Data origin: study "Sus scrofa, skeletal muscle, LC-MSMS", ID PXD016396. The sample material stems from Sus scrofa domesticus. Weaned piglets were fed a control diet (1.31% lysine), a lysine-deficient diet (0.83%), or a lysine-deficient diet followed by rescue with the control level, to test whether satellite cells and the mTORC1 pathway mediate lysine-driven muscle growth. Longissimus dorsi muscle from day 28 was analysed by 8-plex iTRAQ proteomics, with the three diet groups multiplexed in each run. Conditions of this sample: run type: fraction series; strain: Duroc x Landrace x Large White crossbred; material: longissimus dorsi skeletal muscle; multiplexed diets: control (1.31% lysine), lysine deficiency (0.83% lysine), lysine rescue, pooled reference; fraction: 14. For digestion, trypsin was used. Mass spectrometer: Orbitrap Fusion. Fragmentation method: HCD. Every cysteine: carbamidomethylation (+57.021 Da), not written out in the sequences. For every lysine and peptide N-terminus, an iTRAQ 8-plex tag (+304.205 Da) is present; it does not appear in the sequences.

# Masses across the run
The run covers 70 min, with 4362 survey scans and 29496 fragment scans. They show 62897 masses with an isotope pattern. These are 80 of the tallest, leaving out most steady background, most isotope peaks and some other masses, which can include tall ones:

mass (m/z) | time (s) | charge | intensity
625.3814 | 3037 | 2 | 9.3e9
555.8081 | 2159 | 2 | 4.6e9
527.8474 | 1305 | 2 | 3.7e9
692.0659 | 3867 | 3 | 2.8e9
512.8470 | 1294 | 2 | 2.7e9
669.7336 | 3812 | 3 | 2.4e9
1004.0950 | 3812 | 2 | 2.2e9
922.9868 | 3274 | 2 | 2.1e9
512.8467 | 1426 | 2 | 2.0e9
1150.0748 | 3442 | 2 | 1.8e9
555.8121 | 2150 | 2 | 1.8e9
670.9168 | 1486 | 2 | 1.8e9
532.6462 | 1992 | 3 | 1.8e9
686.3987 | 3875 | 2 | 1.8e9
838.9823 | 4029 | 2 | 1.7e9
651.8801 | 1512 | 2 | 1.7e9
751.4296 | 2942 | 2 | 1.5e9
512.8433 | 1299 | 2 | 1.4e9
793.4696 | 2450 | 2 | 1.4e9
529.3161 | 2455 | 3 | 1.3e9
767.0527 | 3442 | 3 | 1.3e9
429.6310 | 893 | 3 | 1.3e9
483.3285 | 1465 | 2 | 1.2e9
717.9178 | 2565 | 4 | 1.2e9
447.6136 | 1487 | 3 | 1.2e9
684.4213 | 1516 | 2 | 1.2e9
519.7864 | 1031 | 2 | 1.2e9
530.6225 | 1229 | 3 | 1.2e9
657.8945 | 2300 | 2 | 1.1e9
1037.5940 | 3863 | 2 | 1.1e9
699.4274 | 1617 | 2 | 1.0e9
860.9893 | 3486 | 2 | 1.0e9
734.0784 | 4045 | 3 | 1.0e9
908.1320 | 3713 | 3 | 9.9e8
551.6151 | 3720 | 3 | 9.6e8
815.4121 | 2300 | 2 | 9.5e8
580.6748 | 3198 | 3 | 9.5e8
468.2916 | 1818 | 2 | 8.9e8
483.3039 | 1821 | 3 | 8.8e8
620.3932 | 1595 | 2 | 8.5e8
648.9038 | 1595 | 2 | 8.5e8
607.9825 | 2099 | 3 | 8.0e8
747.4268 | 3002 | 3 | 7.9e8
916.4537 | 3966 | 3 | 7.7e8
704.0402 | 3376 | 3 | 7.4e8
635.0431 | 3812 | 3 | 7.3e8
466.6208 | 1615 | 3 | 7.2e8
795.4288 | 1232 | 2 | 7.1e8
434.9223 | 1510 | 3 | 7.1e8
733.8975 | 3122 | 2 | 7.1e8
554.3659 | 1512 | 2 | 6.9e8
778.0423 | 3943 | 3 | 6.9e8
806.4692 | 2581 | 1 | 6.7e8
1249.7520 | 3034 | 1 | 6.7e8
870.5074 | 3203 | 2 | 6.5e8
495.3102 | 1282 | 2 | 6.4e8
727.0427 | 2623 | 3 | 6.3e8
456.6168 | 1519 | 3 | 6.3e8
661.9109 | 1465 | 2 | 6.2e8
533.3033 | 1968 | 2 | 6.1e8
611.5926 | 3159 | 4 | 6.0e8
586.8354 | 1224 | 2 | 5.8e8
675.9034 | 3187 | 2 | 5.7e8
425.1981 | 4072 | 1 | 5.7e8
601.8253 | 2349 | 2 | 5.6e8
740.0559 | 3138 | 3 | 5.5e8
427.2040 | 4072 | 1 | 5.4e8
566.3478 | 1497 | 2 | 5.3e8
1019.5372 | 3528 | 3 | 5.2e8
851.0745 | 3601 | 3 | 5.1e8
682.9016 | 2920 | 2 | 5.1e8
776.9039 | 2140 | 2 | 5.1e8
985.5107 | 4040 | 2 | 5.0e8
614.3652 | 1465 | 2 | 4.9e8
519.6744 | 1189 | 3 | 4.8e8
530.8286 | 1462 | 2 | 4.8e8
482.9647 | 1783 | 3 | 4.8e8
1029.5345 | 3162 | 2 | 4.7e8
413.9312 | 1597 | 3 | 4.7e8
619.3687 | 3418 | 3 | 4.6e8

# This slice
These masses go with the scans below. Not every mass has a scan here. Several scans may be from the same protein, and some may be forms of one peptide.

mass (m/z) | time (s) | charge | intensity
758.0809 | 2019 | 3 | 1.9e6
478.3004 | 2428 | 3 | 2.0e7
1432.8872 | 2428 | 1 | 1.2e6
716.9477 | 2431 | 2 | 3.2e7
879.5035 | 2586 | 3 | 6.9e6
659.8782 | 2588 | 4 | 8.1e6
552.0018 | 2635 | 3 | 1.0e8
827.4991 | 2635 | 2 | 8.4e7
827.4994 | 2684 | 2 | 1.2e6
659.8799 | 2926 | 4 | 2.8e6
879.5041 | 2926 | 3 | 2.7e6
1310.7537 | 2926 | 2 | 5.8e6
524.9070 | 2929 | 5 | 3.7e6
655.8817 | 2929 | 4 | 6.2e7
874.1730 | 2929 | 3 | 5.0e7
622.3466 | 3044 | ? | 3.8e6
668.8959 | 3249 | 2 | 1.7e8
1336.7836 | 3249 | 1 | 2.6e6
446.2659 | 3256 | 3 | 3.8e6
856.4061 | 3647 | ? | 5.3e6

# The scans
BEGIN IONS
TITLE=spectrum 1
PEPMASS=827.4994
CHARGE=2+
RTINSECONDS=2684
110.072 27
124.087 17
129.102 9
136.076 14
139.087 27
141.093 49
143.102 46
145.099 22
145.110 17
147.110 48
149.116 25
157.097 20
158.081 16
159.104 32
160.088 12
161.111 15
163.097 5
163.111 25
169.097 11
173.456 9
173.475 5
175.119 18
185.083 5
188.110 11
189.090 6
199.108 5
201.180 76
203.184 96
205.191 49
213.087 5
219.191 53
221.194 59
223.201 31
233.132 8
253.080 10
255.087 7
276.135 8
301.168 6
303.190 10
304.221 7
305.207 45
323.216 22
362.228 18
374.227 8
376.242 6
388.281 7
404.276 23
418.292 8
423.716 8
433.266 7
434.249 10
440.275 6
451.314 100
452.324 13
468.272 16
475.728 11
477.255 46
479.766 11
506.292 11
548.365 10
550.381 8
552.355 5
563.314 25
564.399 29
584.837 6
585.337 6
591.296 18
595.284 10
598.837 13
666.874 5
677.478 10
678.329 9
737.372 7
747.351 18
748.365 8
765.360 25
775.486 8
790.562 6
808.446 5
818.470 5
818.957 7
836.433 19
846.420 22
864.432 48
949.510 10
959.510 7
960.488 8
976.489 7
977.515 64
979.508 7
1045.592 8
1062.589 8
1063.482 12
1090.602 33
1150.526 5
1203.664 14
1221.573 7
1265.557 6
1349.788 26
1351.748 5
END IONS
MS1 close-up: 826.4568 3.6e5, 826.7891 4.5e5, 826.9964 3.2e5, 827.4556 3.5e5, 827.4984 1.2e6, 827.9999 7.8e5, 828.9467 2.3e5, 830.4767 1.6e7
Putative IDs:
1) GDNSSVLIIK, probability 0.99
From: Titin (A0A480SN35)
Fragment annotation: b1 = 362.228, y1 = 451.314, b2 = 477.255, a3 = 563.314, y2 = 564.399, b3 = 591.296, y3 = 677.478, b4 = 678.329, b5-18 = 747.351, b5 = 765.360, y4 = 790.562, a6 = 836.433, b6-18 = 846.420, b6 = 864.432, a7 = 949.510, b7-18 = 959.510, b7-17 = 960.488, b7 = 977.515, b8 = 1090.602, b9 = 1203.664

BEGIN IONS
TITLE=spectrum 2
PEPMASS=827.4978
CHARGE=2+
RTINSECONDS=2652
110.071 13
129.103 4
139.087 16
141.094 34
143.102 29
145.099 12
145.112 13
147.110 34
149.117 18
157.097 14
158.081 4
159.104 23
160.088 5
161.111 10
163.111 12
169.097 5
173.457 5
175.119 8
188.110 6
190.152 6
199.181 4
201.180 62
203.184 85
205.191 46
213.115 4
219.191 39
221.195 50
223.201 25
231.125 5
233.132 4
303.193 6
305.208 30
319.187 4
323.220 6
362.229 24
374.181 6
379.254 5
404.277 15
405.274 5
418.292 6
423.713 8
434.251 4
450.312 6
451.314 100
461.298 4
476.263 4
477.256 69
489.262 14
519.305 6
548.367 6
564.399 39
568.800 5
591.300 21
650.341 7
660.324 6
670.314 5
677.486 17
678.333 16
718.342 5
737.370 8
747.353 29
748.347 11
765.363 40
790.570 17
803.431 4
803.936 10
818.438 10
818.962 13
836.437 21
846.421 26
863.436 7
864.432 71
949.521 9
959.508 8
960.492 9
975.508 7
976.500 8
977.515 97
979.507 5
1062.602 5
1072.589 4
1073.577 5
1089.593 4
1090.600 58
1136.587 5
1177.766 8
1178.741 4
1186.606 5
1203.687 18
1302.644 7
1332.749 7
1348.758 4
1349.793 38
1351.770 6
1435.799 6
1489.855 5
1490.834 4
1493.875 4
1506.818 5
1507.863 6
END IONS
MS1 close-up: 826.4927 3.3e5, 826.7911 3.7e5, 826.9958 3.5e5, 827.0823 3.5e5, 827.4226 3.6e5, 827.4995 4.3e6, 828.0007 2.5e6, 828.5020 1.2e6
The same precursor as scan 1. The peaks in common include scan 1's b6, b7, b8, b9, y1, y2, y3 and y4.
Putative IDs:
1) GDNSSVLIIK, probability 0.99
From: Titin (A0A480SN35)
Fragment annotation: b1 = 362.229, y1 = 451.314, b2 = 477.256, y2 = 564.399, b3 = 591.300, a4 = 650.341, b4-18 = 660.324, y3 = 677.486, b4 = 678.333, a5 = 737.370, b5-18 = 747.353, b5-17 = 748.347, b5 = 765.363, y4 = 790.570, a6 = 836.437, b6-18 = 846.421, b6 = 864.432, a7 = 949.521, b7-18 = 959.508, b7-17 = 960.492, b7 = 977.515, a8 = 1062.602, b8-18 = 1072.589, b8-17 = 1073.577, b8 = 1090.600, b9 = 1203.687

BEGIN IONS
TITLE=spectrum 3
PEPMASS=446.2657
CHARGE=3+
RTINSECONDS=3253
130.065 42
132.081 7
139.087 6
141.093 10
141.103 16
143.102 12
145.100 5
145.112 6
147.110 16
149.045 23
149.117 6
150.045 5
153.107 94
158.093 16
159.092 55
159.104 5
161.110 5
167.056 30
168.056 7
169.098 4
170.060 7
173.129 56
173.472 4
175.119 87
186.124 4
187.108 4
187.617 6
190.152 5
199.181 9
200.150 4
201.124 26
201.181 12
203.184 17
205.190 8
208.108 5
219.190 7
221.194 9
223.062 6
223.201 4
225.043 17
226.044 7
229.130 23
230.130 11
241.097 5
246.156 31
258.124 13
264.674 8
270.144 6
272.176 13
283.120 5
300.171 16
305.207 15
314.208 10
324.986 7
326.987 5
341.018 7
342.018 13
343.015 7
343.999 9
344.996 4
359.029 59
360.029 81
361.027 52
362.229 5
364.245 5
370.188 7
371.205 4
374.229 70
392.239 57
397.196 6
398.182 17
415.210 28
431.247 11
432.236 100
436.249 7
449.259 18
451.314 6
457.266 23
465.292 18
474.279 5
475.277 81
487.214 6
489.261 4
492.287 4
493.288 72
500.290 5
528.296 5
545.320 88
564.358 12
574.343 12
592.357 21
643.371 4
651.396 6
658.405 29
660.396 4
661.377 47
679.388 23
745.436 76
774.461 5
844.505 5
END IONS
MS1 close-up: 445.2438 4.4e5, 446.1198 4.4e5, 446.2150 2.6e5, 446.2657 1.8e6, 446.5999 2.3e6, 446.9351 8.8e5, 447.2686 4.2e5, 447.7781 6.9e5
Putative IDs:
1) STVSLIWAR, probability 0.99
From: Titin (A0A480SN35)
Fragment annotation: y1-17 = 158.093, imm(W) = 159.092, VS-18 internal = 169.098, TV-28 internal = 173.129, y1 = 175.119, VS internal = 187.108, TV internal = 201.124, y3-17^2 = 208.108, y2-17 = 229.130, WA-28 internal = 230.130, y2 = 246.156, WA internal = 258.124, IW-28 internal = 272.176, IW internal = 300.171, SLI internal = 314.208, IWA internal = 371.205, y3-17 = 415.210, y3 = 432.236, b2-18 = 475.277, b2 = 493.288, SLIW internal = 500.290, y4-17 = 528.296, y4 = 545.320, b3 = 592.357, a4 = 651.396, y5 = 658.405, b4-18 = 661.377, b4 = 679.388, y6 = 745.436, b5-18 = 774.461, y7 = 844.505

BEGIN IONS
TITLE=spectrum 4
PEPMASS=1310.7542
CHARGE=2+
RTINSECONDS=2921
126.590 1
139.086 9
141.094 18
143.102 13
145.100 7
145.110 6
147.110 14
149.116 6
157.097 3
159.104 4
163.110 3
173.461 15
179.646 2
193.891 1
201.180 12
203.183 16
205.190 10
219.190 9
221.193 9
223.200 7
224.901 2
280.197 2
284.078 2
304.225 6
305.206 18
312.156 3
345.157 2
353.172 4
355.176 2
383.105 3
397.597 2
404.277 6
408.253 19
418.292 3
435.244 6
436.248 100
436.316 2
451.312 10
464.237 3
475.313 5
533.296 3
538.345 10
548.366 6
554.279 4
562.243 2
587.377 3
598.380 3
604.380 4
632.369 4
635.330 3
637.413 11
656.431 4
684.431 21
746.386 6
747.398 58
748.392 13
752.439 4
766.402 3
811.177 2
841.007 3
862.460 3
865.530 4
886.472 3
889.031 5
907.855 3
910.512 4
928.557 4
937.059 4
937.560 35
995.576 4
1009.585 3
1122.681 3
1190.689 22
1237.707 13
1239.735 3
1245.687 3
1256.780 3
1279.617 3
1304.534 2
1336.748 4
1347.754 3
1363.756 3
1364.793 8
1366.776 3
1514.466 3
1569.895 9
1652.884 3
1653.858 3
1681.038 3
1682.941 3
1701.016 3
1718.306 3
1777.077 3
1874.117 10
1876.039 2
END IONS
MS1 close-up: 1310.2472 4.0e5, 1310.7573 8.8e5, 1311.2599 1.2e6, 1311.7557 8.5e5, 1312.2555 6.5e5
Putative IDs:
1) MPVDPPGKPEVIDVSK, probability 0.99
From: Titin (A0A480SN35)
Fragment annotation: PVD internal = 312.156, a1 = 408.253, b1 = 436.248, y1 = 451.312, b2 = 533.296, y2 = 538.345, PEVID internal = 554.279, PGK internal = 587.377, a3 = 604.380, b3 = 632.369, y3 = 637.413, PPGK internal = 684.431, b4 = 747.398, y4 = 752.439, y5 = 865.530, y11^2 = 889.031, y12-18^2 = 928.557, y12^2 = 937.560, y8 = 1190.689, y11 = 1777.077, y12 = 1874.117

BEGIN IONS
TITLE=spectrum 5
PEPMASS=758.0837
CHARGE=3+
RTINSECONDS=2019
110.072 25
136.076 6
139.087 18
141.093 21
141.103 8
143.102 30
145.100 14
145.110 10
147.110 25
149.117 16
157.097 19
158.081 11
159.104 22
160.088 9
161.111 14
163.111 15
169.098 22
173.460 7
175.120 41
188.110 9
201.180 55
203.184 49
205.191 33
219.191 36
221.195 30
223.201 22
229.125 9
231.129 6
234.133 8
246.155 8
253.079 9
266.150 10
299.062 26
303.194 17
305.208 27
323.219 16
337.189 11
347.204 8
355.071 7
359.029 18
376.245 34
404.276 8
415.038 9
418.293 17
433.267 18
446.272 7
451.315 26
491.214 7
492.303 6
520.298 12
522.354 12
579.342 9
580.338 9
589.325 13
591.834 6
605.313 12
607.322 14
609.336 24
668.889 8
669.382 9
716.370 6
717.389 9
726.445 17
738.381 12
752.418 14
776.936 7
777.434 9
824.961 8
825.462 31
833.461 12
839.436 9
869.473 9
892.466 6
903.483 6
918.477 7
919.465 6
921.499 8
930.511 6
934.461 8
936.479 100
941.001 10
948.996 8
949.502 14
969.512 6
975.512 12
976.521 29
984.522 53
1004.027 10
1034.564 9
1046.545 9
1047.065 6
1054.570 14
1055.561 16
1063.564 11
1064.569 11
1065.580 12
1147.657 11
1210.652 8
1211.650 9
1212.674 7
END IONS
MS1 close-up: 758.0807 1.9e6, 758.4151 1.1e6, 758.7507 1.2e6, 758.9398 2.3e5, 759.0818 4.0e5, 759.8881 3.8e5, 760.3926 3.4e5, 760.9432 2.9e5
Putative IDs:
1) AGSSP[Oxidation]PSKPTEYVTAR, probability 0.65
2) AGSSPP[Oxidation]SKPTEYVTAR, probability 0.05
3) another sequence or form, probability 0.30
The doubt is over which residue is modified.
From: Titin (A0A480SN35), if the peptide is right
Fragment annotation for the first candidate: imm(Y) = 136.076, y1 = 175.120, y2 = 246.155, y3 = 347.204, b1 = 376.245, b2 = 433.267, y4 = 446.272, PTEY internal = 491.214, a3 = 492.303, b3 = 520.298, b4-18 = 589.325, y5 = 609.336, b8^2 = 668.889, y6 = 738.381, precursor-17^3 = 752.418, y11^2 = 776.936, y11^2 M+1 = 777.434, y12-17^2 = 824.961, y12^2 = 833.461, y7 = 839.436, y8-18 = 918.477, y8-17 = 919.465, y8 = 936.479, y15^2 = 948.996, y15^2 M+1 = 949.502

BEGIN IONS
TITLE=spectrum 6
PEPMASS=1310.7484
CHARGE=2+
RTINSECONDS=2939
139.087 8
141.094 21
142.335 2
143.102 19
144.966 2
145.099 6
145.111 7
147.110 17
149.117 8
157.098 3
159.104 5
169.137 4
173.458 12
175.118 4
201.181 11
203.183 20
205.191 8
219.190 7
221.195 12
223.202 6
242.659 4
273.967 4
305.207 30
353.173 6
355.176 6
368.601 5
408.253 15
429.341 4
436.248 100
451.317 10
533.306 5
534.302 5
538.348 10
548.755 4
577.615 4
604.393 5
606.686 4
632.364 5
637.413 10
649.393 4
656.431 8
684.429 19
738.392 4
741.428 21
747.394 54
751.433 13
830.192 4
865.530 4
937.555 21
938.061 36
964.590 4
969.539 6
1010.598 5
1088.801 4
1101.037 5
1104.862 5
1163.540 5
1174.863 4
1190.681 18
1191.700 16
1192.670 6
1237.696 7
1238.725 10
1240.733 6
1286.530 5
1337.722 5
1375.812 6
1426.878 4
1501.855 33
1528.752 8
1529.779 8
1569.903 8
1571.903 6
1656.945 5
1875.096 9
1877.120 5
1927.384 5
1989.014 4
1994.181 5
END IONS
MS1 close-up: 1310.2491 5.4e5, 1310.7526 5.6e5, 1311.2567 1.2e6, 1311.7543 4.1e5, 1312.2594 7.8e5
Same precursor as scan 4 and at about the same time. Recurring here: that scan's b3, b4, y1, y2, y3, y5, y8 and y12^2.
Putative IDs:
1) MPVDPPGKPEVIDVSK, probability 0.99
From: Titin (A0A480SN35)
Fragment annotation: a1 = 408.253, b1 = 436.248, y1 = 451.317, b2 = 533.306, y2 = 538.348, b3 = 632.364, y3 = 637.413, PPGK internal = 684.429, b4 = 747.394, y5 = 865.530, y12^2 = 937.555, y12^2 M+1 = 938.061, y6 = 964.590, y8 = 1190.681, b10 = 1656.945

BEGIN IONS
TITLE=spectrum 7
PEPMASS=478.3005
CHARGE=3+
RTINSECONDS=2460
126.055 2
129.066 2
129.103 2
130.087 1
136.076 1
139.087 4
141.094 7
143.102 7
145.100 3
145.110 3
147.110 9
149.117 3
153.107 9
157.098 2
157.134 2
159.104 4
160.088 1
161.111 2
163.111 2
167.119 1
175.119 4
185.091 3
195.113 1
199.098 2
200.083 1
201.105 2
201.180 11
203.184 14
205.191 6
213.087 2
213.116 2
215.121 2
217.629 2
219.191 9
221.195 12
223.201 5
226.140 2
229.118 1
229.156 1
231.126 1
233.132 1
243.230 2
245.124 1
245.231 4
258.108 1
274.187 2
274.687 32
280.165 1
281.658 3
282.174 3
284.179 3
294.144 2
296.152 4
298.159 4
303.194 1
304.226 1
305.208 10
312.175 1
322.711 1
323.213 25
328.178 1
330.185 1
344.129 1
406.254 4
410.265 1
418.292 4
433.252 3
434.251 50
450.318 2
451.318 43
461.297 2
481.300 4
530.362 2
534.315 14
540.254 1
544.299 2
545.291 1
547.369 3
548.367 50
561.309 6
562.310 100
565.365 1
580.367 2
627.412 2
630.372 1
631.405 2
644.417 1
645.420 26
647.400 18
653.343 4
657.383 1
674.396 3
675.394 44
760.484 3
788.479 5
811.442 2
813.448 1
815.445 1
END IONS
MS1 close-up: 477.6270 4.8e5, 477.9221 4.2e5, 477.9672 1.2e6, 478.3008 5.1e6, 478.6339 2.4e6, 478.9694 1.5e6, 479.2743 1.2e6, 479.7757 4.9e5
Putative IDs:
1) EQLLPPK, probability 0.95
From: Titin (A0A480SN35)
Fragment annotation: PP internal = 195.113, y2^2 = 274.687, y3^2 = 323.213, a1 = 406.254, b1 = 434.251, y1 = 451.318, a2 = 534.315, b2-18 = 544.299, y2 = 548.367, b2 = 562.310, y3-18 = 627.412, y3 = 645.420, a3 = 647.400, b3-18 = 657.383, b3 = 675.394, a4 = 760.484, b4 = 788.479

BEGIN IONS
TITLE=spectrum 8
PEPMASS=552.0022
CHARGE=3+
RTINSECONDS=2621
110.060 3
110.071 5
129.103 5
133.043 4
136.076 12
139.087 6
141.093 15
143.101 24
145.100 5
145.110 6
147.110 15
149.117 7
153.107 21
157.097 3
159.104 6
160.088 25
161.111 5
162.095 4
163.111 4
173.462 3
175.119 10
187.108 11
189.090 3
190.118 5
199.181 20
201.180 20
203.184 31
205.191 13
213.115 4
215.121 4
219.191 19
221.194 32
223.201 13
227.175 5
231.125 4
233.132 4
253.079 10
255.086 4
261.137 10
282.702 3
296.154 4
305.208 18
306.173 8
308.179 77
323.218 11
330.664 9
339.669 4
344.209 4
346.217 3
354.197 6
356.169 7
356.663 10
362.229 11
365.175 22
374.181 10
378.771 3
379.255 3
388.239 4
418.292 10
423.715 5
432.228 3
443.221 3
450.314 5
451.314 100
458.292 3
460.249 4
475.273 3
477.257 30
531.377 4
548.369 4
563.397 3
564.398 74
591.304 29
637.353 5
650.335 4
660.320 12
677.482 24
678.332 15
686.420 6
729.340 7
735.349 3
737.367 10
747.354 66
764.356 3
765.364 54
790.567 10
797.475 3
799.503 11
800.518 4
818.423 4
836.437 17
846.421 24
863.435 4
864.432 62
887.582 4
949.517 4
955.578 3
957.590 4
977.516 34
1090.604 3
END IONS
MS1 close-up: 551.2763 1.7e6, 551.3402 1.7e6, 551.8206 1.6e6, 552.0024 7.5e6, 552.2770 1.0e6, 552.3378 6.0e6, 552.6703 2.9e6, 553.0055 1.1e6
Same neutral mass as scan 1, at another charge. Shared peaks include scan 1's b5, b6, b7, b8, y1, y2, y3 and y4.
Putative IDs:
1) GDNSSVLIIK, probability 0.99
From: Titin (A0A480SN35)
Fragment annotation: SV internal = 187.108, LI-28 internal = 199.181, LI internal = 227.175, y2^2 = 282.702, b1 = 362.229, y1 = 451.314, b2 = 477.257, y2 = 564.398, b3 = 591.304, a4 = 650.335, b4-18 = 660.320, y3 = 677.482, b4 = 678.332, a5 = 737.367, b5-18 = 747.354, b5 = 765.364, y4 = 790.567, a6 = 836.437, b6-18 = 846.421, b6 = 864.432, a7 = 949.517, b7 = 977.516, b8 = 1090.604

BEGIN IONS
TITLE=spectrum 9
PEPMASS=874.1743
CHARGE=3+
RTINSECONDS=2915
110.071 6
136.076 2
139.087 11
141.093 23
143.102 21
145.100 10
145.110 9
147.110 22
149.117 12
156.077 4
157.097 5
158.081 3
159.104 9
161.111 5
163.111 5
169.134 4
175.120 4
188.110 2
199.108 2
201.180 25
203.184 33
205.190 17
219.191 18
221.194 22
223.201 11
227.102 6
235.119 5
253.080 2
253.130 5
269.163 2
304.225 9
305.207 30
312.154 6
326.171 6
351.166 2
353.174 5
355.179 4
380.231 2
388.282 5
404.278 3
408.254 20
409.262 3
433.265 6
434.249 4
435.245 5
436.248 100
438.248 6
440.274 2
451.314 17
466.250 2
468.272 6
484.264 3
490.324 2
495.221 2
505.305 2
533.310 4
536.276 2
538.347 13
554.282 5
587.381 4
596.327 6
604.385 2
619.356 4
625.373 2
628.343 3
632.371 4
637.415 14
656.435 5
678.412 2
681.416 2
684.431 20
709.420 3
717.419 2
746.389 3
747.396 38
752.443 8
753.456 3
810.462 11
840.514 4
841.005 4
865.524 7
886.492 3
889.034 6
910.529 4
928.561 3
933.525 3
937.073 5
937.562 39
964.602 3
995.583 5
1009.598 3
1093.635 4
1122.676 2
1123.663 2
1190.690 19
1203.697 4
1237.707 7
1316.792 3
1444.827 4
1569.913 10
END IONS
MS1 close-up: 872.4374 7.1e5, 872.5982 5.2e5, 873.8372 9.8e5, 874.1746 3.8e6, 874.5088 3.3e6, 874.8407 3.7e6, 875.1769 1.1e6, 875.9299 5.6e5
Same neutral mass as scan 4, in a different charge state and at about the same time. Shared peaks include that scan's y1, y2, y3, y4, y5, y8, y11^2 and y12^2.
Putative IDs:
1) MPVDPPGKPEVIDVSK, probability 0.99
From: Titin (A0A480SN35)
Fragment annotation: PVD internal = 312.154, PEV internal = 326.171, a1 = 408.254, y5^2 = 433.265, b1 = 436.248, y1 = 451.314, a2 = 505.305, b2 = 533.310, y2 = 538.347, PEVID internal = 554.282, PGK internal = 587.381, b3 = 632.371, y3 = 637.415, PPGK internal = 684.431, b4 = 747.396, y4 = 752.443, y10^2 = 840.514, y5 = 865.524, y11^2 = 889.034, PPGKPE internal = 910.529, y12-18^2 = 928.561, y12^2 = 937.562, y6 = 964.602, y7 = 1093.635, y8 = 1190.690

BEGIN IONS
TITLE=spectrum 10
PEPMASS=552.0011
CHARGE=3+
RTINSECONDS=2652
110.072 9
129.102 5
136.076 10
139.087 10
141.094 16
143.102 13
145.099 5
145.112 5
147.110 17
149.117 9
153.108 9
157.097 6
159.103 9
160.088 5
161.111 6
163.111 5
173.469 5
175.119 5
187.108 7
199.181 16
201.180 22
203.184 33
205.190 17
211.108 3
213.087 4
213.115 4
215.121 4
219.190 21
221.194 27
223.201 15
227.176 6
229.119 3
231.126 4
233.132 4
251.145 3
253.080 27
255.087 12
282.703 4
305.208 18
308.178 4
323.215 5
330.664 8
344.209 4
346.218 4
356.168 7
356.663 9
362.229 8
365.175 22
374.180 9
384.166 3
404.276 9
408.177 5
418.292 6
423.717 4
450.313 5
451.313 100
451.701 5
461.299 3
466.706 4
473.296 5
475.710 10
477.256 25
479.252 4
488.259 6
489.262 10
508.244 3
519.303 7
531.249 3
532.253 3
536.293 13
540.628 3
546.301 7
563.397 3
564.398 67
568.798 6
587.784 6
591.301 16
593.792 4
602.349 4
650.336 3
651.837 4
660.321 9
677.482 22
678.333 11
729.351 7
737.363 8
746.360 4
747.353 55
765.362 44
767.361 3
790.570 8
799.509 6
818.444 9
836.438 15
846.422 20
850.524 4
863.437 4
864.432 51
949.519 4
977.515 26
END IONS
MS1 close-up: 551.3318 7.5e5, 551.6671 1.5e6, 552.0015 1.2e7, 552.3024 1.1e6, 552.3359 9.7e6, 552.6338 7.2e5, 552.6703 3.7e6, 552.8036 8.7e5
Same neutral mass as scan 2, at another charge and at about the same time. Shared peaks include that scan's b4, b5, b6, b7, y1, y2, y3 and y4.
Putative IDs:
1) GDNSSVLIIK, probability 0.99
From: Titin (A0A480SN35)
Fragment annotation: SV internal = 187.108, LI-28 internal = 199.181, LI internal = 227.176, y2^2 = 282.703, whole tag = 305.208, b1 = 362.229, y1 = 451.313, b2 = 477.256, y2 = 564.398, b3 = 591.301, a4 = 650.336, b4-18 = 660.321, y3 = 677.482, b4 = 678.333, a5 = 737.363, b5-18 = 747.353, b5 = 765.362, y4 = 790.570, a6 = 836.438, b6-18 = 846.422, b6 = 864.432, a7 = 949.519, b7 = 977.515

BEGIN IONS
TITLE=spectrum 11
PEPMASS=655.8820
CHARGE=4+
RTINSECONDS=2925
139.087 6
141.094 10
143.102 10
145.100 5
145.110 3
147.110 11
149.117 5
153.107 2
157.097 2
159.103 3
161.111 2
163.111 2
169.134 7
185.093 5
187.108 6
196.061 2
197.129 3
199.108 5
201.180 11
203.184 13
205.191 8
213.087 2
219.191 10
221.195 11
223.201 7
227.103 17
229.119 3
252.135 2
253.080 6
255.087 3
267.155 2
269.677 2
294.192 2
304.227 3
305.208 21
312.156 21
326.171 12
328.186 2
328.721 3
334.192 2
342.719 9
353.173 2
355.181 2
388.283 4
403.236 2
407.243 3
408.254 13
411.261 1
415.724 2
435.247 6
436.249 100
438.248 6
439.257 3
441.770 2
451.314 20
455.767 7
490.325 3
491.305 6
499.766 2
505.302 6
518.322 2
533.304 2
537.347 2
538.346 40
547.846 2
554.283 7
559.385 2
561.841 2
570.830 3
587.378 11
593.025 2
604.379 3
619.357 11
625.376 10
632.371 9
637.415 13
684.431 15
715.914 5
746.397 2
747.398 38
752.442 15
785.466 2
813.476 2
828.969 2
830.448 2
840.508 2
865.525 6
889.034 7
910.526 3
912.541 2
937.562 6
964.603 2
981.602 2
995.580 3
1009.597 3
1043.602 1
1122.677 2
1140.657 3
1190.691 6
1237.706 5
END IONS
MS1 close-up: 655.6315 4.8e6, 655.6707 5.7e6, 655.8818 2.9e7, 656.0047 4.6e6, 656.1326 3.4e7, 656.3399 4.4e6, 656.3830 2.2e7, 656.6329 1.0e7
The same neutral mass as scan 9, in a different charge state and at about the same time. Recurring here: scan 9's y3, y4, y5, y6, y8, y10^2, y11^2 and y12^2.
Putative IDs:
1) MPVDPPGKPEVIDVSK, probability 0.99
From: Titin (A0A480SN35)
Fragment annotation: PV-28 internal = 169.134, DP-28 internal = 185.093, VS internal = 187.108, PV internal = 197.129, PE-28 internal = 199.108, DP internal = 213.087, PE internal = 227.103, EV internal = 229.119, PPG internal = 252.135, y2^2 = 269.677, PVD internal = 312.156, PEV internal = 326.171, VID internal = 328.186, a1 = 408.254, b1 = 436.249, y1 = 451.314, GK internal = 490.325, b2 = 533.304, y2 = 538.346, PEVID internal = 554.283, PGK internal = 587.378, y11^3 = 593.025, a3 = 604.379, y12^3 = 625.376, b3 = 632.371, y3 = 637.415, PPGK internal = 684.431, b8^2 = 715.914, b4 = 747.398, y4 = 752.442, PGKPE internal = 813.476, b10^2 = 828.969, y10^2 = 840.508, y5 = 865.525, y11^2 = 889.034, PPGKPE internal = 910.526, PGKPEV internal = 912.541, y12^2 = 937.562, y6 = 964.603, y8 = 1190.691

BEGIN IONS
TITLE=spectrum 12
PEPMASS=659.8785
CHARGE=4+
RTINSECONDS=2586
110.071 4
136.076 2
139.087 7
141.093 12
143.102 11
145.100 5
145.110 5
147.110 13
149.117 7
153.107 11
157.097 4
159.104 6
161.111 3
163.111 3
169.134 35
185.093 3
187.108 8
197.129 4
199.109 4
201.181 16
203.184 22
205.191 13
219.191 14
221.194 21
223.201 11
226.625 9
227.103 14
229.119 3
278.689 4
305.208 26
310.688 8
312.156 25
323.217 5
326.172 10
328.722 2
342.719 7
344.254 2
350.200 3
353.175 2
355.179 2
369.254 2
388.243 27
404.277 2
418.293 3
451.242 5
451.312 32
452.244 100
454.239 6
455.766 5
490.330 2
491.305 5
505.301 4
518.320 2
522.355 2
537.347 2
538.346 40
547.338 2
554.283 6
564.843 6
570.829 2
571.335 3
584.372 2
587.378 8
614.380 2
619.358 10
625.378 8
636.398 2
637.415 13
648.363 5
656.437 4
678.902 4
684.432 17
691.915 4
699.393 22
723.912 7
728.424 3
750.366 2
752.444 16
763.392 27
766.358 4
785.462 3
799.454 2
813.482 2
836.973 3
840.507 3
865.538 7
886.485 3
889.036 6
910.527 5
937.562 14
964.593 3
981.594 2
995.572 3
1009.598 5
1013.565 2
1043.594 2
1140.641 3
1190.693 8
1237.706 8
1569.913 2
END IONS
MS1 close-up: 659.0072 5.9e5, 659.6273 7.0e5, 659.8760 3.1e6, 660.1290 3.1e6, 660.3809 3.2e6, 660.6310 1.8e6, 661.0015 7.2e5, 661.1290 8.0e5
Relative to scan 9, this peptide measures about 15.98 Da heavier. The peaks in common include that scan's y3, y4, y5, y6, y8, y10^2, y11^2 and y12^2. Shifted by that mass: scan 9's b1 to 452.244, b3 to 648.363, b4 to 763.392.
Putative IDs:
1) M[Oxidation]PVDPPGKPEVIDVSK, probability 0.99
From: Titin (A0A480SN35)
Fragment annotation: PVD internal = 312.156, PEV internal = 326.172, y1 = 451.312, b1 = 452.244, y2 = 538.346, PEVID internal = 554.283, b3-64 = 584.372, PGK internal = 587.378, y12^3 = 625.378, y3 = 637.415, b3 = 648.363, PPGK internal = 684.432, b4-64 = 699.393, b8^2 = 723.912, y4 = 752.444, b4 = 763.392, b10^2 = 836.973, y10^2 = 840.507, y5 = 865.538, b11^2 = 886.485, y11^2 = 889.036, PPGKPE internal = 910.527, y12^2 = 937.562, y6 = 964.593, y8 = 1190.693

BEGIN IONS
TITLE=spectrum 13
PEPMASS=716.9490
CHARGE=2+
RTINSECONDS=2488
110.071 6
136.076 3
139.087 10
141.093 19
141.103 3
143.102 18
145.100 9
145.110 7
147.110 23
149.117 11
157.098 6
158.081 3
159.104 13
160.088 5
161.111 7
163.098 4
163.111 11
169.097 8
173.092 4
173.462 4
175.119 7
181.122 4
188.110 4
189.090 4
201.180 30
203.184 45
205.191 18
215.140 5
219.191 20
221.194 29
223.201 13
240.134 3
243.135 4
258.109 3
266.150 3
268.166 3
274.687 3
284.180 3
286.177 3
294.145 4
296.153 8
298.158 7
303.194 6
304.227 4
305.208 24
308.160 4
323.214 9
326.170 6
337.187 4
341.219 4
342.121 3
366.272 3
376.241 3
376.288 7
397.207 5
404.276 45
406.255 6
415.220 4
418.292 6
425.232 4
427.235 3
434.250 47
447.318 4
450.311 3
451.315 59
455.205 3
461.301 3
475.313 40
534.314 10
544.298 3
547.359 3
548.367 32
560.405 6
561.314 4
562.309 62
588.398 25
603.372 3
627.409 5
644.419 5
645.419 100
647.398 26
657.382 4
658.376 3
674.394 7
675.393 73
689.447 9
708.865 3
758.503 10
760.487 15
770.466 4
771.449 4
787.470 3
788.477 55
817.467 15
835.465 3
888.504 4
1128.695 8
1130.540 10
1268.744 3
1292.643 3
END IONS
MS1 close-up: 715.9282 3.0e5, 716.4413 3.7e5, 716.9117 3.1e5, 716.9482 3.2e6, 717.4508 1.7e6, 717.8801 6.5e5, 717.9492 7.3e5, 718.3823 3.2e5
The same neutral mass as scan 7, at another charge and at about the same time. Shared peaks include that scan's b1, b2, b3, b4, y1, y2 and y3.
Putative IDs:
1) EQLLPPK, probability 0.98
From: Titin (A0A480SN35)
Fragment annotation: a1 = 406.255, b1 = 434.250, y1 = 451.315, a2 = 534.314, b2-18 = 544.298, y2 = 548.367, b2 = 562.309, y3-18 = 627.409, y3 = 645.419, a3 = 647.398, b3-18 = 657.382, b3 = 675.393, y4 = 758.503, a4 = 760.487, b4-18 = 770.466, b4-17 = 771.449, b4 = 788.477

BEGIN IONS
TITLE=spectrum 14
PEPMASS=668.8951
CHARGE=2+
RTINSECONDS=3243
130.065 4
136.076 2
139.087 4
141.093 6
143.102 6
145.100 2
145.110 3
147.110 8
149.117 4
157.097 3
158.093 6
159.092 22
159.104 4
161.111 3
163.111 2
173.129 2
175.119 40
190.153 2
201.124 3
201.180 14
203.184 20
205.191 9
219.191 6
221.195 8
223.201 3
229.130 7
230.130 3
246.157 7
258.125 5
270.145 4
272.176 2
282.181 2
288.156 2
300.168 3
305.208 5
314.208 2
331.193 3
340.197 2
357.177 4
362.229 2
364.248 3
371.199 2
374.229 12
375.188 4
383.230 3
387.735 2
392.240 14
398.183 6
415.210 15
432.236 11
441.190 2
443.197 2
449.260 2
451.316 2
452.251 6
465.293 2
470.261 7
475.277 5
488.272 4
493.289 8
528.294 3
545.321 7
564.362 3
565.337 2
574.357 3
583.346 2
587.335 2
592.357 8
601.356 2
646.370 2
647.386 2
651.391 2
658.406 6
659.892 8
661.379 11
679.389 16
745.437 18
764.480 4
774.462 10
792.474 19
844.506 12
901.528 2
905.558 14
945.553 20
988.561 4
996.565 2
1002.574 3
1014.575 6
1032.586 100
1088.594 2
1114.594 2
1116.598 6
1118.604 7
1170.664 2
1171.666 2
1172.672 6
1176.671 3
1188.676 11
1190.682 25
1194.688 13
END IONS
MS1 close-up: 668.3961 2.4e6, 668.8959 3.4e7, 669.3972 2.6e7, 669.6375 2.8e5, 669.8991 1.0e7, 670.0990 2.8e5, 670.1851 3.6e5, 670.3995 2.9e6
The same neutral mass as scan 3, at another charge and at about the same time. Shared peaks include that scan's b4, y1, y2, y3, y4, y5, y6 and y7.
Putative IDs:
1) STVSLIWAR, probability 0.99
From: Titin (A0A480SN35)
Fragment annotation: y1-17 = 158.093, imm(W) = 159.092, TV-28 internal = 173.129, y1 = 175.119, TV internal = 201.124, y2-17 = 229.130, WA-28 internal = 230.130, y2 = 246.157, WA internal = 258.125, TVS-18 internal = 270.145, TVS internal = 288.156, SLI internal = 314.208, a1 = 364.248, y3-17 = 415.210, y3 = 432.236, a2 = 465.293, b2 = 493.289, y4-17 = 528.294, y4 = 545.321, a3 = 564.362, b3-18 = 574.357, b3 = 592.357, y5 = 658.406, precursor-18^2 = 659.892, b4-18 = 661.379, b4 = 679.389, y6 = 745.437, a5 = 764.480, b5-18 = 774.462, b5 = 792.474, y7 = 844.506, b6 = 905.558, y8 = 945.553

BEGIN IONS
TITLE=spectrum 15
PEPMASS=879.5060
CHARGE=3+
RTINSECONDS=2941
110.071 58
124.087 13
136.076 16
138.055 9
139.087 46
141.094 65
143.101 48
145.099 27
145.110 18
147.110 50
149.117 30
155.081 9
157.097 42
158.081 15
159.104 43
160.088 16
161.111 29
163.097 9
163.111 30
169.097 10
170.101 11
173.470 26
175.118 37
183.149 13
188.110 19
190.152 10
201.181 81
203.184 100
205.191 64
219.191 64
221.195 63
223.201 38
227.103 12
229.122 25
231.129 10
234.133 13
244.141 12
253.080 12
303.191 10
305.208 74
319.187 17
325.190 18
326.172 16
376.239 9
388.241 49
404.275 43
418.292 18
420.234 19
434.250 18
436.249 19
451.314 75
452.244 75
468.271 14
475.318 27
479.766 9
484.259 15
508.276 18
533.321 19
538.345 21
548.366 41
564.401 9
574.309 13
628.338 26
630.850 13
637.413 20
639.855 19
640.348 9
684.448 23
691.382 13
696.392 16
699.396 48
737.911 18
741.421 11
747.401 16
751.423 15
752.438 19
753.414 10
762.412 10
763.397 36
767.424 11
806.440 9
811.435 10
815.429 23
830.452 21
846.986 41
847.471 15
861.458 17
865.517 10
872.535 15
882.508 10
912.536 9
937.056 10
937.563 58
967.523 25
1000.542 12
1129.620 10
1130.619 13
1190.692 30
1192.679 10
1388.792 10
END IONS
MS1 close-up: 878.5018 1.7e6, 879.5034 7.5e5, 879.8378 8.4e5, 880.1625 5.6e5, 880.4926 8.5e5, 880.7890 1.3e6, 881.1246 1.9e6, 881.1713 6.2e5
Same neutral mass as scan 12, at another charge, but 6 min later. The peaks in common include scan 12's b1, y1, y2, y3, y4, y8 and y12^2.
Putative IDs:
1) M[Oxidation]PVDPPGKPEVIDVSK, probability 0.90
From: Titin (A0A480SN35)
Fragment annotation: whole tag = 305.208, y1 = 451.314, b1 = 452.244, y2 = 538.345, y3 = 637.413, b4-64 = 699.396, y4 = 752.438, y5 = 865.517, y12^2 = 937.563, b13^2 = 1000.542, y8 = 1190.692

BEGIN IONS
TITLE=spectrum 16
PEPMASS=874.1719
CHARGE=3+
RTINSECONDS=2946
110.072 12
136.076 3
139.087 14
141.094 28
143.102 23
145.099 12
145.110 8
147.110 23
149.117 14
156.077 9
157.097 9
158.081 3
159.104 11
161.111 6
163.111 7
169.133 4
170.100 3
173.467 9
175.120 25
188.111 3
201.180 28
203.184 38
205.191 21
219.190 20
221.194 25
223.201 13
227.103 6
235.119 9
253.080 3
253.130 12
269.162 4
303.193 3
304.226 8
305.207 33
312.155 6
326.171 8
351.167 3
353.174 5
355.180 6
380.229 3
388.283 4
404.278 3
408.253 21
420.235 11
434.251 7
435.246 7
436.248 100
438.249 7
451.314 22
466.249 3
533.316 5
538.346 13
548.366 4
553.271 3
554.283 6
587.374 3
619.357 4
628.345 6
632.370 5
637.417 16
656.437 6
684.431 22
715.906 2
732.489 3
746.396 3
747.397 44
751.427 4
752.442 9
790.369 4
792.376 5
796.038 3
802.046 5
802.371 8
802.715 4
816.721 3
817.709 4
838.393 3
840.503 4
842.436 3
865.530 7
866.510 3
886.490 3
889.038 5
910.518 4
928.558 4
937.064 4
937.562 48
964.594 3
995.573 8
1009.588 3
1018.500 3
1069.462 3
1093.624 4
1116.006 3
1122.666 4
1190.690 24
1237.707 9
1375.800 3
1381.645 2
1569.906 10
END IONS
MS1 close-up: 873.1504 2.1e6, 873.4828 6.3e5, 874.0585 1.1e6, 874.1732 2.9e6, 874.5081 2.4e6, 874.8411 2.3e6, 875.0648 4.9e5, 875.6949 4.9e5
Same neutral mass as scan 4, at another charge and at about the same time. Shared peaks include scan 4's y1, y2, y3, y4, y5, y8, y11^2 and y12^2.
Putative IDs:
1) MPVDPPGKPEVIDVSK, probability 0.99
From: Titin (A0A480SN35)
Fragment annotation: PVD internal = 312.155, PEV internal = 326.171, a1 = 408.253, b1 = 436.248, y1 = 451.314, b2 = 533.316, y2 = 538.346, PEVID internal = 554.283, b3 = 632.370, y3 = 637.417, PPGK internal = 684.431, b8^2 = 715.906, b4 = 747.397, y4 = 752.442, y10^2 = 840.503, y5 = 865.530, y11^2 = 889.038, y12-18^2 = 928.558, y12^2 = 937.562, y6 = 964.594, y7 = 1093.624, y8 = 1190.690

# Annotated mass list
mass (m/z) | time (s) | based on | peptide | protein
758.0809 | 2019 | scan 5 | AGSSP[Oxidation]PSKPTEYVTAR (uncertain) | Titin (A0A480SN35), if the peptide is right
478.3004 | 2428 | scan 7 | EQLLPPK | Titin (A0A480SN35)
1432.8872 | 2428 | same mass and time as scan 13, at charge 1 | EQLLPPK | Titin (A0A480SN35)
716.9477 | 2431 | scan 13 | EQLLPPK | Titin (A0A480SN35)
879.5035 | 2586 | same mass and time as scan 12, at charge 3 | M[Oxidation]PVDPPGKPEVIDVSK | Titin (A0A480SN35)
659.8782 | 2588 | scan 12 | M[Oxidation]PVDPPGKPEVIDVSK | Titin (A0A480SN35)
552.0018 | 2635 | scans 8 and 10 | GDNSSVLIIK | Titin (A0A480SN35)
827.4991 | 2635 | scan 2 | GDNSSVLIIK | Titin (A0A480SN35)
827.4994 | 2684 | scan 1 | GDNSSVLIIK | Titin (A0A480SN35)
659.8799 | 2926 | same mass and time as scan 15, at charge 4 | M[Oxidation]PVDPPGKPEVIDVSK | Titin (A0A480SN35)
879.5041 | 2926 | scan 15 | M[Oxidation]PVDPPGKPEVIDVSK | Titin (A0A480SN35)
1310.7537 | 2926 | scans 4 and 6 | MPVDPPGKPEVIDVSK | Titin (A0A480SN35)
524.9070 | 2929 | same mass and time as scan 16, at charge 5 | MPVDPPGKPEVIDVSK | Titin (A0A480SN35)
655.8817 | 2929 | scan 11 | MPVDPPGKPEVIDVSK | Titin (A0A480SN35)
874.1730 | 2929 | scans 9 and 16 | MPVDPPGKPEVIDVSK | Titin (A0A480SN35)
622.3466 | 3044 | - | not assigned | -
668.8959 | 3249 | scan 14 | STVSLIWAR | Titin (A0A480SN35)
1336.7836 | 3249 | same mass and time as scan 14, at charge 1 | STVSLIWAR | Titin (A0A480SN35)
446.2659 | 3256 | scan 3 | STVSLIWAR | Titin (A0A480SN35)
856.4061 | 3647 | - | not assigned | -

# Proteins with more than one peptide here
- Scans 1, 2, 3, 4, 6, 7, 8, 9, 10, 11, 12, 13, 14, 15 and 16: 4 peptides of Titin (A0A480SN35). These scans cover residues 13670-13676, 13725-13734 and 13963-13987 of its 28113 residues. Scan 5 may belong here too.